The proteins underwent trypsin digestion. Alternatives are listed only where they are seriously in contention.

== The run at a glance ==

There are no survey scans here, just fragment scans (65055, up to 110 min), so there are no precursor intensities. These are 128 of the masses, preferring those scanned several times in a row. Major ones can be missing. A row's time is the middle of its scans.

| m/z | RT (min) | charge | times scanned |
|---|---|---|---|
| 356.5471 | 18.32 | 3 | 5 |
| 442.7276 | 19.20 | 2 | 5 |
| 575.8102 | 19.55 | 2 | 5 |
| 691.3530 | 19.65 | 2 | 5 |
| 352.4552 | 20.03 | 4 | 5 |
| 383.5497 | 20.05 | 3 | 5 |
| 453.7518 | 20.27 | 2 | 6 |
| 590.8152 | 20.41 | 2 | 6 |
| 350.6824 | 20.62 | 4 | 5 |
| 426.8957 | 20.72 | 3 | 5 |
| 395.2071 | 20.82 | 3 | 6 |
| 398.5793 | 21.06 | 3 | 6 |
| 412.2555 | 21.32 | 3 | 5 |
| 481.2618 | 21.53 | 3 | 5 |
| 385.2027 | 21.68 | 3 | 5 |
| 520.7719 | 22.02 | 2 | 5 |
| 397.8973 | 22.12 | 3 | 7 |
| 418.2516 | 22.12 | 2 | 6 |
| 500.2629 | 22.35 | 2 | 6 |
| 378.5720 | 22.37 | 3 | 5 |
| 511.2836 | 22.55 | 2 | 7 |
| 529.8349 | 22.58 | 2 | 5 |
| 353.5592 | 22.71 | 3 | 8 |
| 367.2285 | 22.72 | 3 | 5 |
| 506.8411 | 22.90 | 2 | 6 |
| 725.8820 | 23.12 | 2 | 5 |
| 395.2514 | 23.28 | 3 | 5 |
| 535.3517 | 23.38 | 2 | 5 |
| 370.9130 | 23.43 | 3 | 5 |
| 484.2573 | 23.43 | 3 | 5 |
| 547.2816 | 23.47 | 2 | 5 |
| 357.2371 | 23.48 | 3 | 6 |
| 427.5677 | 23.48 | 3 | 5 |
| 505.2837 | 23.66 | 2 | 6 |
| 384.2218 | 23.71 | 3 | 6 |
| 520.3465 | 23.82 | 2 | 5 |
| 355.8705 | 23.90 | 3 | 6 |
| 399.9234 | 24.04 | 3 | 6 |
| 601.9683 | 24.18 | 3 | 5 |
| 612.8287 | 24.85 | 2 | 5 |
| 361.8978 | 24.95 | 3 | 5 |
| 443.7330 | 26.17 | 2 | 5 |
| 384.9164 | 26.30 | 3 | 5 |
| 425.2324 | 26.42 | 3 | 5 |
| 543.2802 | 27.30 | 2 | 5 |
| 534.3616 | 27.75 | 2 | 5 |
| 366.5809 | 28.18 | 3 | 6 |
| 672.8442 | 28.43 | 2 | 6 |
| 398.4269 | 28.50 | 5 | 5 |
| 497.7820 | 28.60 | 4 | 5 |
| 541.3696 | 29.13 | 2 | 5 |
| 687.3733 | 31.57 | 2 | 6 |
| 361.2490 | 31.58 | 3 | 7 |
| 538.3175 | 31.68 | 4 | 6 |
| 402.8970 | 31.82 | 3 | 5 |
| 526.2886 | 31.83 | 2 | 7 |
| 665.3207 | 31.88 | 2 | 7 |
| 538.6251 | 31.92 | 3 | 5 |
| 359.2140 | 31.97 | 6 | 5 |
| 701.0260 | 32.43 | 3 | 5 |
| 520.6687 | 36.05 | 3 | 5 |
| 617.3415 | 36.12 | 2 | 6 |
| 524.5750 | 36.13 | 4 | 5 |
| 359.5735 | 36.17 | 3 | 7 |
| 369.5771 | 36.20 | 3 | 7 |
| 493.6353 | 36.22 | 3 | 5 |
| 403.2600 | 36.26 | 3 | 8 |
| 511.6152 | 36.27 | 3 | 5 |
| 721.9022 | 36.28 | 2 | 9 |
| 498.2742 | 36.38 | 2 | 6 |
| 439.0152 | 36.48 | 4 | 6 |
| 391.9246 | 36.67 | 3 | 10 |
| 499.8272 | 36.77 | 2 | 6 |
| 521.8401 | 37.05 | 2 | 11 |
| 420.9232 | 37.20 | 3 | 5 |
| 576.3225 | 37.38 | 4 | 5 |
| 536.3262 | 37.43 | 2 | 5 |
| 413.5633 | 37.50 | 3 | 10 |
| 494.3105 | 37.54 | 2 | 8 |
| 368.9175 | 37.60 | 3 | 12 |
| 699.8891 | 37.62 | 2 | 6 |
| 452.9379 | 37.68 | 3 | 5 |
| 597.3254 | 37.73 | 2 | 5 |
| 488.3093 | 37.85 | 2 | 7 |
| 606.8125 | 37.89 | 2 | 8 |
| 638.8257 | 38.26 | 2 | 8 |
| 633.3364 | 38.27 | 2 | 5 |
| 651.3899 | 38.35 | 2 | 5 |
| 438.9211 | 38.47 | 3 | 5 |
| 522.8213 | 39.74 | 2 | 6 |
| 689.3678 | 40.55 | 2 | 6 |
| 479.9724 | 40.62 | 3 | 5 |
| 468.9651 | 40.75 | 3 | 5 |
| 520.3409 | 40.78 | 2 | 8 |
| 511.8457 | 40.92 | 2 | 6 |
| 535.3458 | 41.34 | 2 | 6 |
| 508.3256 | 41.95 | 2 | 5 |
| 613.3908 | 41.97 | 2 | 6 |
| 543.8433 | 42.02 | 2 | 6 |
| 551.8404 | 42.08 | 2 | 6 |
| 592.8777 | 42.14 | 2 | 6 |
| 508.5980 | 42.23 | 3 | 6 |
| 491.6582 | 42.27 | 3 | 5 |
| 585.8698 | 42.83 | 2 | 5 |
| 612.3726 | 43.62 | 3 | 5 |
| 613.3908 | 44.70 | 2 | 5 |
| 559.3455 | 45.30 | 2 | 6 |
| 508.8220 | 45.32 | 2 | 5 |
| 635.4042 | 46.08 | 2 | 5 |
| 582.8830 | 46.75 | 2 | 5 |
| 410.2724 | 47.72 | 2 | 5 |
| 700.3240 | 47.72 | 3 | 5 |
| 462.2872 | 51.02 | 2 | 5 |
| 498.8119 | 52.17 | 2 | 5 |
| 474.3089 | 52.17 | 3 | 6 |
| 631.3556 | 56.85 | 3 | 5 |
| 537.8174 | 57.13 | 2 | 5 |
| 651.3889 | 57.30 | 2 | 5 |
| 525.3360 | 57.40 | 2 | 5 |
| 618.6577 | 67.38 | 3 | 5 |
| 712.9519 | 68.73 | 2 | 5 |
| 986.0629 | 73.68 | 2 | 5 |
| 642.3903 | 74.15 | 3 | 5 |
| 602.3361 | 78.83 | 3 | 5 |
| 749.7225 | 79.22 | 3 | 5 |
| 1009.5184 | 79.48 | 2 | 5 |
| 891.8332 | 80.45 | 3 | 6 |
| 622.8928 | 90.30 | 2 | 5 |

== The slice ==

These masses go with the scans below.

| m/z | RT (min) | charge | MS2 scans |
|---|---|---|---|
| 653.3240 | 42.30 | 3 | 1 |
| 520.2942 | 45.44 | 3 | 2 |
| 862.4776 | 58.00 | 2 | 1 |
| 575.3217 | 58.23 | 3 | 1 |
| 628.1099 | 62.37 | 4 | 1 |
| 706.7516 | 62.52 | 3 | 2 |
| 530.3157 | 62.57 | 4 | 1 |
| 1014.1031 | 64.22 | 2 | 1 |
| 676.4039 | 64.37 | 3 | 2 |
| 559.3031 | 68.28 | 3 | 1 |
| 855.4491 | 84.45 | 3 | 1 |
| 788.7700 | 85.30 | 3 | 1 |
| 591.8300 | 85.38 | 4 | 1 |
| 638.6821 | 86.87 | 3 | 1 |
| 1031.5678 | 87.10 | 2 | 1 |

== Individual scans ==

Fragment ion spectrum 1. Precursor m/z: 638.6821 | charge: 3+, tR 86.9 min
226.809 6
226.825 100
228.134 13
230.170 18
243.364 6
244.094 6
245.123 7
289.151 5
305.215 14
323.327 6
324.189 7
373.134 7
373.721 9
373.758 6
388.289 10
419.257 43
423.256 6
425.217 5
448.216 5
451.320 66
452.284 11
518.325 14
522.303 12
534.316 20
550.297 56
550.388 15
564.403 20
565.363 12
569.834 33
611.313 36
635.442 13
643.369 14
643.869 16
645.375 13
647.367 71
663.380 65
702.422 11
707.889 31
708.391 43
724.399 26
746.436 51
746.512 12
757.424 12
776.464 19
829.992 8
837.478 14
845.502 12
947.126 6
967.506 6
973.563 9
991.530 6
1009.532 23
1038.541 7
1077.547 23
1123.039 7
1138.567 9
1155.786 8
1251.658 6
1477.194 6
Marked peaks: 425.217 y3; 611.313 y5; 724.399 y6; 837.478 y7; 1009.532 y9; 1138.567 y10; 1251.658 y11; 419.257 b1; 550.297 b2; 663.380 b3; 776.464 b4; 1077.547 b7; 245.123 y2-NH3; 991.530 y9-H2O; 645.375 b3-H2O; 522.303 a2; 305.215 whole tag
ID: (+304.21)-NMLLEGDLLSVYSR - firm

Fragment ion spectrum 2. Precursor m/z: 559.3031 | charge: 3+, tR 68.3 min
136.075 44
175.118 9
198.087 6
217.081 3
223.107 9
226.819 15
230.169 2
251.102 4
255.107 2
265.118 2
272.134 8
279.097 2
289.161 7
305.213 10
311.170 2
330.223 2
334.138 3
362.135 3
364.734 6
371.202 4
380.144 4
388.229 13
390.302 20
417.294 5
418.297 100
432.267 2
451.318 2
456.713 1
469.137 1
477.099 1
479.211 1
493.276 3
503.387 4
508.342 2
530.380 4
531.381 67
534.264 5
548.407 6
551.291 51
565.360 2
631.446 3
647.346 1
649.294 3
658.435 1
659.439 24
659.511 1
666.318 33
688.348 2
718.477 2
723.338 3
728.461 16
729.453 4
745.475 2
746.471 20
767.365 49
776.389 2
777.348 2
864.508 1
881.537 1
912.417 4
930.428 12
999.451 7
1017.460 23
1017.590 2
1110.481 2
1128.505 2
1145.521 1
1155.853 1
Marked peaks: 175.118 y1; 289.161 y2; 388.229 y3; 551.291 y4; 666.318 y5; 767.365 y6; 930.428 y7; 1017.460 y8; 1145.521 y9; 418.297 b1; 531.381 b2; 659.439 b3; 746.471 b4; 272.134 y2-NH3; 371.202 y3-NH3; 534.264 y4-NH3; 649.294 y5-NH3; 912.417 y7-H2O; 456.713 y7-H2O(2+); 999.451 y8-H2O; 728.461 b4-H2O; 390.302 a1; 503.387 a2; 631.446 a3; 718.477 a4; 217.081 int. TD; 223.107 int. SY-CO; 251.102 int. SY; 265.118 int. YT; 279.097 int. DY; 362.135 int. YTD-H2O; 380.144 int. YTD; 479.211 int. TDYV; 136.075 Y immonium; 305.213 whole tag
ID: (+304.21)-IIQSYTDYVNR - firm

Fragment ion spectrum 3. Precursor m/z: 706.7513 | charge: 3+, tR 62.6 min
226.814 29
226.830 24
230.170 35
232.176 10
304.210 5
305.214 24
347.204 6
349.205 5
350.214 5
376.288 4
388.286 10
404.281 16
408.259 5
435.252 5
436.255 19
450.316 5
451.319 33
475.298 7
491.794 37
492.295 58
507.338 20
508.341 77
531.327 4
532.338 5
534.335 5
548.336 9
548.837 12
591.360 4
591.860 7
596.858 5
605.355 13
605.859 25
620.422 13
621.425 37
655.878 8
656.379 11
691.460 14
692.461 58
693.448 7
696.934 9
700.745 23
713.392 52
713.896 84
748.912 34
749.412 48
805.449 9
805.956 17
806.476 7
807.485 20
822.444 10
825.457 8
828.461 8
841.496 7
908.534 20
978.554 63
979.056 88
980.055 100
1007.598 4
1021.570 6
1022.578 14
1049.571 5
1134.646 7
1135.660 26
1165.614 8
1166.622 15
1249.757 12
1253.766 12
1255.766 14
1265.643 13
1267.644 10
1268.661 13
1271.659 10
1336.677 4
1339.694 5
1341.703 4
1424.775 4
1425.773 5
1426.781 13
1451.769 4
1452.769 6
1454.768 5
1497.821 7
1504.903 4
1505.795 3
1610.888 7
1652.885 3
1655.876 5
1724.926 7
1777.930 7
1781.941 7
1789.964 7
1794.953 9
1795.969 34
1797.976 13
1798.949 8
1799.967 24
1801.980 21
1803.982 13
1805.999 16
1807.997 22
Marked peaks: 451.319 y1; 508.341 y2; 621.425 y3; 692.461 y4; 807.485 y5; 908.534 y6; 1022.578 y7; 1135.660 y8; 436.255 b1; 492.295 b3(2+); 548.837 b4(2+); 605.859 b5(2+); 656.379 b6(2+); 1426.781 b7; 713.896 b7(2+); 1497.821 b8; 749.412 b8(2+); 805.956 b9(2+); 596.858 b5-H2O(2+); 825.457 b10-H2O(2+); 408.259 a1; 700.745 parent-H2O(3+); 305.214 whole tag
ID: (+304.21)-MK(+304.21)DLNTDALGK(+304.21) - firm

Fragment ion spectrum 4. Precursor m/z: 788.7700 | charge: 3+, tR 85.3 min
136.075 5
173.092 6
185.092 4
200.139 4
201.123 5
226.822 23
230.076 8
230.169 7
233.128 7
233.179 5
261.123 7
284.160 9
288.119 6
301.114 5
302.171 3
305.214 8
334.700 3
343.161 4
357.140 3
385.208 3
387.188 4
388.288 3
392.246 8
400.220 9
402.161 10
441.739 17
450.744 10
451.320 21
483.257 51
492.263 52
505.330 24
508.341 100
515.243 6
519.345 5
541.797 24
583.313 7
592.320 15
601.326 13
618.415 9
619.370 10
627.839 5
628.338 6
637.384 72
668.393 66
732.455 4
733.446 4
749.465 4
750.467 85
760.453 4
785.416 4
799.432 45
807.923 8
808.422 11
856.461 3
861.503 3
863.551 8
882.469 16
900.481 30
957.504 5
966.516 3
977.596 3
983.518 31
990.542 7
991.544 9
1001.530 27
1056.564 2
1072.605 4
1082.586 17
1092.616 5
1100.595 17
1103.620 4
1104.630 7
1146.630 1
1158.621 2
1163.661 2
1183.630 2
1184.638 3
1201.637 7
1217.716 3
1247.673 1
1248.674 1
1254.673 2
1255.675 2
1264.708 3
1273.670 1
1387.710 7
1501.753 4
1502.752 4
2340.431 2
Marked peaks: 451.320 y1; 508.341 y2; 637.384 y3; 750.467 y4; 863.551 y5; 977.596 y6; 1092.616 y7; 1163.661 y8; 1264.708 y9; 392.246 b1; 505.330 b2; 668.393 b3; 799.432 b4; 900.481 b5; 1001.530 b6; 1100.595 b7; 1201.637 b8; 1387.710 b10; 1501.753 b11; 619.370 y3-H2O; 732.455 y4-H2O; 733.446 y4-NH3; 1146.630 y8-NH3; 1247.673 y9-NH3; 882.469 b5-H2O; 983.518 b6-H2O; 1082.586 b7-H2O; 1183.630 b8-H2O; 1254.673 b9-H2O; 1072.605 a7; 173.092 int. TA; 201.123 int. TV; 230.076 int. DN; 284.160 int. TTV-H2O; 288.119 int. TAD; 301.114 int. ADN; 302.171 int. TTV; 343.161 int. DNI; 387.188 int. VTAD; 402.161 int. TADN; 136.075 Y immonium; 305.214 whole tag; 1248.674 y9-NH3 iso1; 1255.675 b9-H2O iso1; 1502.752 b11 iso1
ID: (+304.21)-SLYMTTVTADNILEGK(+304.21) - firm

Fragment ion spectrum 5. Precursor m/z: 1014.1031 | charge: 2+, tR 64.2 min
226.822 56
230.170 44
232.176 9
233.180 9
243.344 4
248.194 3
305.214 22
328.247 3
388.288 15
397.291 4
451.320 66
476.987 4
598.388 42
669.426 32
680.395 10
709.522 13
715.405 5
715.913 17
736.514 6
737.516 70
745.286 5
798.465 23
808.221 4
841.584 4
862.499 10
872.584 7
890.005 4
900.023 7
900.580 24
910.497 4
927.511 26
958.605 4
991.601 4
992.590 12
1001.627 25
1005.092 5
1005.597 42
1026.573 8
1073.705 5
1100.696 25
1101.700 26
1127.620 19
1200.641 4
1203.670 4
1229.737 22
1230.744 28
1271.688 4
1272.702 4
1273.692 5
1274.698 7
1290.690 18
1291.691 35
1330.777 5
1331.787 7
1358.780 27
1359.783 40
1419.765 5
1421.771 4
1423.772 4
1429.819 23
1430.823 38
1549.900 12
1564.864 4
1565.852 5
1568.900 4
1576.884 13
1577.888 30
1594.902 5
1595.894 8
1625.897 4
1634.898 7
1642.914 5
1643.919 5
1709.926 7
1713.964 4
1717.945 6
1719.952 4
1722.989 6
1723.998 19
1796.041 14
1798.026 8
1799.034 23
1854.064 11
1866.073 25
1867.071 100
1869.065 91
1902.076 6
Marked peaks: 451.320 y1; 598.388 y2; 669.426 y3; 798.465 y4; 927.511 y5; 1026.573 y6; 1127.620 y7; 1290.690 y8; 737.516 b1; 900.580 b2; 1001.627 b3; 1100.696 b4; 1229.737 b5; 1358.780 b6; 1429.819 b7; 1576.884 b8; 709.522 a1; 872.584 a2; 1330.777 a6; 1005.092 parent-H2O(2+); 1005.597 parent-NH3(2+); 305.214 whole tag; 1101.700 b4 iso1; 1230.744 b5 iso1; 1331.787 a6 iso1; 1359.783 b6 iso1; 1430.823 b7 iso1
ID: (+304.21)-K(+304.21)YTVEEAFK(+304.21) - firm

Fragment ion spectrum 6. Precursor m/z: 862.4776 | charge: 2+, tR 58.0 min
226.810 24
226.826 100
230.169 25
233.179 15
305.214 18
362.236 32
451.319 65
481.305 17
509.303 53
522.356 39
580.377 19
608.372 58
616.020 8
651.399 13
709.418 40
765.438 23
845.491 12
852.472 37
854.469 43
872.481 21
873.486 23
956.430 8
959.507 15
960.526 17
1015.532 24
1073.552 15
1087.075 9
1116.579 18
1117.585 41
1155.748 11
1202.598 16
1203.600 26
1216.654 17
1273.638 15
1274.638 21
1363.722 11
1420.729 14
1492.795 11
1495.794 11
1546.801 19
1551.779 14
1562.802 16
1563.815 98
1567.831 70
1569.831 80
Marked peaks: 451.319 y1; 522.356 y2; 651.399 y3; 765.438 y4; 852.472 y5; 1015.532 y6; 1116.579 y7; 362.236 b1; 509.303 b2; 608.372 b3; 709.418 b4; 872.481 b5; 959.507 b6; 1073.552 b7; 1202.598 b8; 1273.638 b9; 854.469 b5-H2O; 481.305 a2; 580.377 a3; 305.214 whole tag; 873.486 b5 iso1; 1274.638 b9 iso1
ID: (+304.21)-GFVTYSNEAK(+304.21) - firm

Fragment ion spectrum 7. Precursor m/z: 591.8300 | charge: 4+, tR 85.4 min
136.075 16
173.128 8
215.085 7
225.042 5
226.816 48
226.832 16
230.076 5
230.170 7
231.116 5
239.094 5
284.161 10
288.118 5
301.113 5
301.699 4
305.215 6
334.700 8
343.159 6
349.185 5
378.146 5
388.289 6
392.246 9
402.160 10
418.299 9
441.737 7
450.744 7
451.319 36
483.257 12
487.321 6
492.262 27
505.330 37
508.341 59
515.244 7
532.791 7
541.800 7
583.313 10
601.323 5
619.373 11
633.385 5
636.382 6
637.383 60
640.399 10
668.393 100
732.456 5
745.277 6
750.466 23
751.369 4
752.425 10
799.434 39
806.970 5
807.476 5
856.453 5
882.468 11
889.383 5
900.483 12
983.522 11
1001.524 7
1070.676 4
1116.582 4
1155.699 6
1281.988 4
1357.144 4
The same neutral mass as scan 4, in a different charge state and at about the same time. The peaks in common include that scan's b3, b4, b5, b6, y1, y2, y3 and y4.
Marked peaks: 451.319 y1; 508.341 y2; 637.383 y3; 750.466 y4; 392.246 b1; 505.330 b2; 668.393 b3; 799.434 b4; 900.483 b5; 1001.524 b6; 619.373 y3-H2O; 732.456 y4-H2O; 487.321 b2-H2O; 882.468 b5-H2O; 983.522 b6-H2O; 640.399 a3; 230.076 int. DN; 288.118 int. TAD; 301.113 int. ADN; 343.159 int. DNI; 402.160 int. TADN; 136.075 Y immonium; 305.215 whole tag
ID: (+304.21)-SLYMTTVTADNILEGK(+304.21) - firm

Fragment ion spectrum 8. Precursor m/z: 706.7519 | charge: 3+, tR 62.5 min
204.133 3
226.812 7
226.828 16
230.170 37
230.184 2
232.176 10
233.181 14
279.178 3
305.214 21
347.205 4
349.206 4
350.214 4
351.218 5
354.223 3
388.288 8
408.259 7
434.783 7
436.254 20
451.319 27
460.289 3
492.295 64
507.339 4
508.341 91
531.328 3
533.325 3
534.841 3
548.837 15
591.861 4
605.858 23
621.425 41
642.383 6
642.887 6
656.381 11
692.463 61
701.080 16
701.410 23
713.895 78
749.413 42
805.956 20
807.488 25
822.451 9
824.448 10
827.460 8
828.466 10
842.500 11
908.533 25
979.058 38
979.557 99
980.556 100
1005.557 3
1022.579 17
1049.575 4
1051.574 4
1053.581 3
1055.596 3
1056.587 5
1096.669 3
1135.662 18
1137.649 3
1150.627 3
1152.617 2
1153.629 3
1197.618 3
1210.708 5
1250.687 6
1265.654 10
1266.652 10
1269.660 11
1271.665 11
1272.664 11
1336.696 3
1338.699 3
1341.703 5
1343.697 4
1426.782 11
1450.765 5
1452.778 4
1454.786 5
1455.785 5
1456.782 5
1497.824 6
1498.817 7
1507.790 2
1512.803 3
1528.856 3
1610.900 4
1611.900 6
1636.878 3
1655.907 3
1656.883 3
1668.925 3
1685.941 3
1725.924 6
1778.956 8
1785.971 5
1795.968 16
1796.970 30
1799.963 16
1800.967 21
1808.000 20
Same precursor as scan 3 and at about the same time. The peaks in common include that scan's y1, y2, y3, y4, y5, y6, y7 and y8.
Marked peaks: 451.319 y1; 508.341 y2; 621.425 y3; 692.463 y4; 807.488 y5; 908.533 y6; 1022.579 y7; 1135.662 y8; 1250.687 y9; 436.254 b1; 434.783 b2(2+); 492.295 b3(2+); 1096.669 b4; 548.837 b4(2+); 1210.708 b5; 605.858 b5(2+); 656.381 b6(2+); 1426.782 b7; 713.895 b7(2+); 1497.824 b8; 749.413 b8(2+); 1610.900 b9; 805.956 b9(2+); 1005.557 y7-NH3; 408.259 a1; 701.080 parent-NH3(3+); 305.214 whole tag; 701.410 parent-NH3(3+) iso1; 1498.817 b8 iso1; 1611.900 b9 iso1
ID: (+304.21)-MK(+304.21)DLNTDALGK(+304.21) - firm

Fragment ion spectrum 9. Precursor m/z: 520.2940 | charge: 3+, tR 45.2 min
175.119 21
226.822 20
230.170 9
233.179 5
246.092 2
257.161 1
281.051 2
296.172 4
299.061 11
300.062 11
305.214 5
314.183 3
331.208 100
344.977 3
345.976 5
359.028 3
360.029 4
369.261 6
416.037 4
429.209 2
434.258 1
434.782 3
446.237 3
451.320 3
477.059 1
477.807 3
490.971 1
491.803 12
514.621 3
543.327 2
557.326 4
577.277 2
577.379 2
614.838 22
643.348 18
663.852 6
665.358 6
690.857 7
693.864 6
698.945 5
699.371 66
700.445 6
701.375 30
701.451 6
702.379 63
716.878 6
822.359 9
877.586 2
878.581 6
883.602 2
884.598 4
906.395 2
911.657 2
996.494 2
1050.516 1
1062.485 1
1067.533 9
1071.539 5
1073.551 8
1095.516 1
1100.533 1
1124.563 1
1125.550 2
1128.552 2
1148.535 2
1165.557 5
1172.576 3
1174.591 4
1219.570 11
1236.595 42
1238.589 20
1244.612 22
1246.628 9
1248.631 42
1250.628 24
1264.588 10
Marked peaks: 175.119 y1; 331.208 y3; 446.237 y4; 577.277 y5; 822.359 y7; 369.261 b1(2+); 434.782 b2(2+); 491.803 b3(2+); 557.326 b4(2+); 614.838 b5(2+); 643.348 b6(2+); 257.161 y2-NH3; 314.183 y3-NH3; 429.209 y4-NH3; 514.621 parent-NH3(3+); 305.214 whole tag
ID: (+304.21)-K(+304.21)MNMDGVR - firm

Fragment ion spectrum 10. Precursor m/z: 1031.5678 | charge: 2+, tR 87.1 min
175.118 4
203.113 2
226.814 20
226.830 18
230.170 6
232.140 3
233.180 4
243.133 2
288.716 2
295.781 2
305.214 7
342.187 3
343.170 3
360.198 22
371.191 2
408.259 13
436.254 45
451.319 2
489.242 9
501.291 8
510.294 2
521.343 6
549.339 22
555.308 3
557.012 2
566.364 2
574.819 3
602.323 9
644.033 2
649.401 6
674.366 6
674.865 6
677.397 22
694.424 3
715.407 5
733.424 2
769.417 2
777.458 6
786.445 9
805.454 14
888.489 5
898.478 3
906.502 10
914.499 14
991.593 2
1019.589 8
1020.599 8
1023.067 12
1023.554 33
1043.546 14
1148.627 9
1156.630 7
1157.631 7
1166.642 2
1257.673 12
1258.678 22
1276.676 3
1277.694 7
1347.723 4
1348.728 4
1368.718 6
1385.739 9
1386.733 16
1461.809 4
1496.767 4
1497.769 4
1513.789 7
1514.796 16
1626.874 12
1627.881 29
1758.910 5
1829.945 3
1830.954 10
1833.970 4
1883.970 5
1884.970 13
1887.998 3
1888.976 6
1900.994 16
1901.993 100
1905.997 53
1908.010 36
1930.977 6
Marked peaks: 175.118 y1; 232.140 y2; 360.198 y3; 489.242 y4; 602.323 y5; 715.407 y6; 786.445 y7; 914.499 y8; 1043.546 y9; 1156.630 y10; 1257.673 y11; 1385.739 y12; 1513.789 y13; 1626.874 y14; 436.254 b1; 549.339 b2; 677.397 b3; 805.454 b4; 906.502 b5; 1019.589 b6; 1148.627 b7; 1276.676 b8; 1347.723 b9; 1887.998 b14; 342.187 y3-H2O; 343.170 y3-NH3; 769.417 y7-NH3; 1368.718 y12-NH3; 1496.767 y13-NH3; 888.489 b5-H2O; 1258.678 b8-H2O; 408.259 a1; 521.343 a2; 649.401 a3; 777.458 a4; 991.593 a6; 243.133 int. IE; 371.191 int. IEQ; 305.214 whole tag; 1020.599 b6 iso1; 1157.631 y10 iso1; 1348.728 b9 iso1; 1497.769 y13-NH3 iso1
ID: (+304.21)-MLQQTIEQALLEQGR - firm

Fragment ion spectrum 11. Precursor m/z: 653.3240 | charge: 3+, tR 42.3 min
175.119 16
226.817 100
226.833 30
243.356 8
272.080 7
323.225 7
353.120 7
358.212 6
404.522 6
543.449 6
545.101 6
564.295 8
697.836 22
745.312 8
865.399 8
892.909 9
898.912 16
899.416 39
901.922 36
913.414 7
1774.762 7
Marked peaks: -
ID: not identified

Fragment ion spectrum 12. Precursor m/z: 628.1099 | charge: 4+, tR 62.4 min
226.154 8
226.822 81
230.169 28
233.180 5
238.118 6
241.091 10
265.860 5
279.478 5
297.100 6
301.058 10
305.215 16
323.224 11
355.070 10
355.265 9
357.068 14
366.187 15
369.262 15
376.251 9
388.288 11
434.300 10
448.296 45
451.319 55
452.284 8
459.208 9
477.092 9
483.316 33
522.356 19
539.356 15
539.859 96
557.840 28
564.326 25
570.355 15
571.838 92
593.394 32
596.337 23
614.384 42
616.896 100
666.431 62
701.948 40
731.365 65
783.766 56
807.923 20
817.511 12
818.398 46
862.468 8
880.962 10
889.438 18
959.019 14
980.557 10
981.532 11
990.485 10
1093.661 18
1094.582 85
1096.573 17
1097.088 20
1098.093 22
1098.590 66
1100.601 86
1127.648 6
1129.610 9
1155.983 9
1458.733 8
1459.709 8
Marked peaks: 451.319 y1; 522.356 y2; 593.394 y3; 807.923 y13(2+); 369.262 b1(2+); 448.296 b3(2+); 570.355 b5(2+); 959.019 b13(2+); 305.215 whole tag
ID: (+304.21)-K(+304.21)GTPFAAQVAAEDAAK(+304.21) with a sodium ion in place of a proton (+21.982 Da); the site is not settled - tentative

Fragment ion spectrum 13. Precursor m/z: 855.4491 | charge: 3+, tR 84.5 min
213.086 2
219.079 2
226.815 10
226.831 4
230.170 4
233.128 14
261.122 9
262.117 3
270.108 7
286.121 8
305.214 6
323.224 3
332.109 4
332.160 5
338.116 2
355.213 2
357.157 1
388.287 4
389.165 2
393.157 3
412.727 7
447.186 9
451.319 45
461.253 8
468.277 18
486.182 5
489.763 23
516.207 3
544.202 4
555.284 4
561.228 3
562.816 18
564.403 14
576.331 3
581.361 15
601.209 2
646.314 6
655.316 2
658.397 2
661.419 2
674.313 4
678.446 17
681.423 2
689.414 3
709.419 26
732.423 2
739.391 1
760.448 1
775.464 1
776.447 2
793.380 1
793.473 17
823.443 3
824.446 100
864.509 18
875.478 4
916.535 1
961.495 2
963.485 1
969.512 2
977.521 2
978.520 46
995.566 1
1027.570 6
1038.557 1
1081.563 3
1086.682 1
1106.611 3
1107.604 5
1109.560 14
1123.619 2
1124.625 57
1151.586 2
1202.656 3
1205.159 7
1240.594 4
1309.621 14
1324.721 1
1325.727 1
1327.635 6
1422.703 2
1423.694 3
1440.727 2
Marked peaks: 451.319 y1; 564.403 y2; 678.446 y3; 793.473 y4; 864.509 y5; 1027.570 y6; 1124.625 y7; 562.816 y7(2+); 468.277 b1; 581.361 b2; 709.419 b3; 824.446 b4; 978.520 b6; 1109.560 b7; 1240.594 b8; 1327.635 b9; 1440.727 b10; 661.419 y3-NH3; 775.464 y4-H2O; 776.447 y4-NH3; 1106.611 y7-H2O; 1107.604 y7-NH3; 961.495 b6-NH3; 1309.621 b9-H2O; 1422.703 b10-H2O; 1423.694 b10-NH3; 681.423 a3; 1081.563 a7; 213.086 int. DP; 219.079 int. MS; 233.128 int. PY-CO; 261.122 int. PY; 270.108 int. DPG; 286.121 int. PGM; 332.160 int. PYA; 447.186 int. PYAD; 561.228 int. PYADN; 674.313 int. PYADNL; 305.214 whole tag
ID: (+304.21)-YLQDPGMMSIPYADNLK(+304.21) - firm

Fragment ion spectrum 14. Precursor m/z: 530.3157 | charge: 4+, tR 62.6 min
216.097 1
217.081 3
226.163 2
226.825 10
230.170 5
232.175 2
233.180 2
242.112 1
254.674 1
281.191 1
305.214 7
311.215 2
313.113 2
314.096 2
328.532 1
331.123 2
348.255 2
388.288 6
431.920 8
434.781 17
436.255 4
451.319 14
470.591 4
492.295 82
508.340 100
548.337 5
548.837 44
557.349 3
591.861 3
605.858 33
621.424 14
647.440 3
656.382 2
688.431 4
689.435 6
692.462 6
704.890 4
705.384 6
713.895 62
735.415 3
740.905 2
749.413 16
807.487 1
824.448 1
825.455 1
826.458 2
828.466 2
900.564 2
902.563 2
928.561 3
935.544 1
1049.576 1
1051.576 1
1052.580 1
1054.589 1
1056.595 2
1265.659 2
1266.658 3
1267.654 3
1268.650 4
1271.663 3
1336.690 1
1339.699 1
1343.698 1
Same neutral mass as scan 8, at another charge and at about the same time. Shared peaks include that scan's b6(2+), b7(2+), b8(2+), y1, y2, y3, y4 and y5.
Marked peaks: 451.319 y1; 226.163 y1(2+); 508.340 y2; 254.674 y2(2+); 621.424 y3; 311.215 y3(2+); 692.462 y4; 807.487 y5; 436.255 b1; 434.781 b2(2+); 492.295 b3(2+); 548.837 b4(2+); 605.858 b5(2+); 656.382 b6(2+); 713.895 b7(2+); 749.413 b8(2+); 704.890 b7-H2O(2+); 705.384 b7-NH3(2+); 740.905 b8-NH3(2+); 825.455 b10-H2O(2+); 216.097 int. NT; 217.081 int. TD; 313.113 int. NTD-H2O; 331.123 int. NTD; 548.337 int. K(+304.21)D; 305.214 whole tag
ID: (+304.21)-MK(+304.21)DLNTDALGK(+304.21) - firm

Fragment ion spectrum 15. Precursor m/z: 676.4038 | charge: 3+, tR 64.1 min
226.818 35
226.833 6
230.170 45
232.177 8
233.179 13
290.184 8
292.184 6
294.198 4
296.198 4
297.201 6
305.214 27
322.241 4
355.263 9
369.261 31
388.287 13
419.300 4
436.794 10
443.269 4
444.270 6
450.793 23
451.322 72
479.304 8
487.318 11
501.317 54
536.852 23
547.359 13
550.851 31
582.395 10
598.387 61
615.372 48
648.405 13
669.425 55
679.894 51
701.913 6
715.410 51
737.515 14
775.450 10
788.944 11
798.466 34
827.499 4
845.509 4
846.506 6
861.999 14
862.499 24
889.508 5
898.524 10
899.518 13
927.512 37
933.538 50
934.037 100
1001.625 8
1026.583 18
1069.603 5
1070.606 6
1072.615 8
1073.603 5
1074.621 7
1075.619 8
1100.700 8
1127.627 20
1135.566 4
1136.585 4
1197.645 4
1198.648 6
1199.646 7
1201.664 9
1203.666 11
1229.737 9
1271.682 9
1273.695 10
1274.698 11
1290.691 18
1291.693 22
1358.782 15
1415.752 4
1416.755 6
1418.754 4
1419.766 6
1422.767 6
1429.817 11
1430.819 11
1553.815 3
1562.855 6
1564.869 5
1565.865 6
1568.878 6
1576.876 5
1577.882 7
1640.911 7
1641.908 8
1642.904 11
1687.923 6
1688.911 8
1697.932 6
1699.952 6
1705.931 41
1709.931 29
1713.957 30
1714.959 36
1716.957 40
The same neutral mass as scan 5, at another charge and at about the same time. Recurring here: that scan's y1, y2, y3, y4, y5, y6, y7 and y8.
Marked peaks: 451.322 y1; 598.387 y2; 669.425 y3; 798.466 y4; 927.512 y5; 1026.583 y6; 1127.627 y7; 1290.691 y8; 737.515 b1; 369.261 b1(2+); 450.793 b2(2+); 1001.625 b3; 501.317 b3(2+); 1100.700 b4; 550.851 b4(2+); 1229.737 b5; 615.372 b5(2+); 1358.782 b6; 679.894 b6(2+); 1429.817 b7; 715.410 b7(2+); 1576.876 b8; 788.944 b8(2+); 305.214 whole tag; 1291.693 y8 iso1; 1430.819 b7 iso1; 1577.882 b8 iso1
ID: (+304.21)-K(+304.21)YTVEEAFK(+304.21) - firm

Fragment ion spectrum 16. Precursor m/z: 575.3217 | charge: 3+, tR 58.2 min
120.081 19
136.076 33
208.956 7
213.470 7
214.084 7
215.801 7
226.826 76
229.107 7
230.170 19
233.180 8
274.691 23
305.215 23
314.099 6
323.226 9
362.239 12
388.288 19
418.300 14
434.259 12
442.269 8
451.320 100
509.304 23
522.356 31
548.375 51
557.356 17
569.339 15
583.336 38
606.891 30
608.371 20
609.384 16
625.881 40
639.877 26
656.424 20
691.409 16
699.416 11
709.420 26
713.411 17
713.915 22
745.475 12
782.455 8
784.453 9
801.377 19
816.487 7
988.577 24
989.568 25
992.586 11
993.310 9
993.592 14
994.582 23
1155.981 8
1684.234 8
The same neutral mass as scan 6, at another charge and at about the same time. The peaks in common include that scan's b1, b2, b3, b4, y1 and y2.
Marked peaks: 451.320 y1; 522.356 y2; 362.239 b1; 509.304 b2; 608.371 b3; 709.420 b4; 691.409 b4-H2O; 120.081 F immonium; 136.076 Y immonium; 305.215 whole tag
ID: (+304.21)-GFVTYSNEAK(+304.21) - firm

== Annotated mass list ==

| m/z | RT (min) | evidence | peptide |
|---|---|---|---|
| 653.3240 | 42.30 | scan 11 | unknown |
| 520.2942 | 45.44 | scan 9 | (+304.21)-K(+304.21)MNMDGVR |
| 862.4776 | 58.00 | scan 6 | (+304.21)-GFVTYSNEAK(+304.21) |
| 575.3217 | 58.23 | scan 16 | (+304.21)-GFVTYSNEAK(+304.21) |
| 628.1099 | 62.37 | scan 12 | (+304.21)-K(+304.21)GTPFAAQVAAEDAAK(+304.21), carrying a sodium ion in place of a proton (+21.982 Da) at an undetermined site (only a guess) |
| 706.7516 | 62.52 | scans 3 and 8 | (+304.21)-MK(+304.21)DLNTDALGK(+304.21) |
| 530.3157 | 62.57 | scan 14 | (+304.21)-MK(+304.21)DLNTDALGK(+304.21) |
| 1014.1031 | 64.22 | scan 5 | (+304.21)-K(+304.21)YTVEEAFK(+304.21) |
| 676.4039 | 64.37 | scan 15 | (+304.21)-K(+304.21)YTVEEAFK(+304.21) |
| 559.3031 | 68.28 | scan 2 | (+304.21)-IIQSYTDYVNR |
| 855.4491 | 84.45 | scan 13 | (+304.21)-YLQDPGMMSIPYADNLK(+304.21) |
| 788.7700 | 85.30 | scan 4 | (+304.21)-SLYMTTVTADNILEGK(+304.21) |
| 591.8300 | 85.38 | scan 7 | (+304.21)-SLYMTTVTADNILEGK(+304.21) |
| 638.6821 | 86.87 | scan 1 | (+304.21)-NMLLEGDLLSVYSR |
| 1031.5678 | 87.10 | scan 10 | (+304.21)-MLQQTIEQALLEQGR |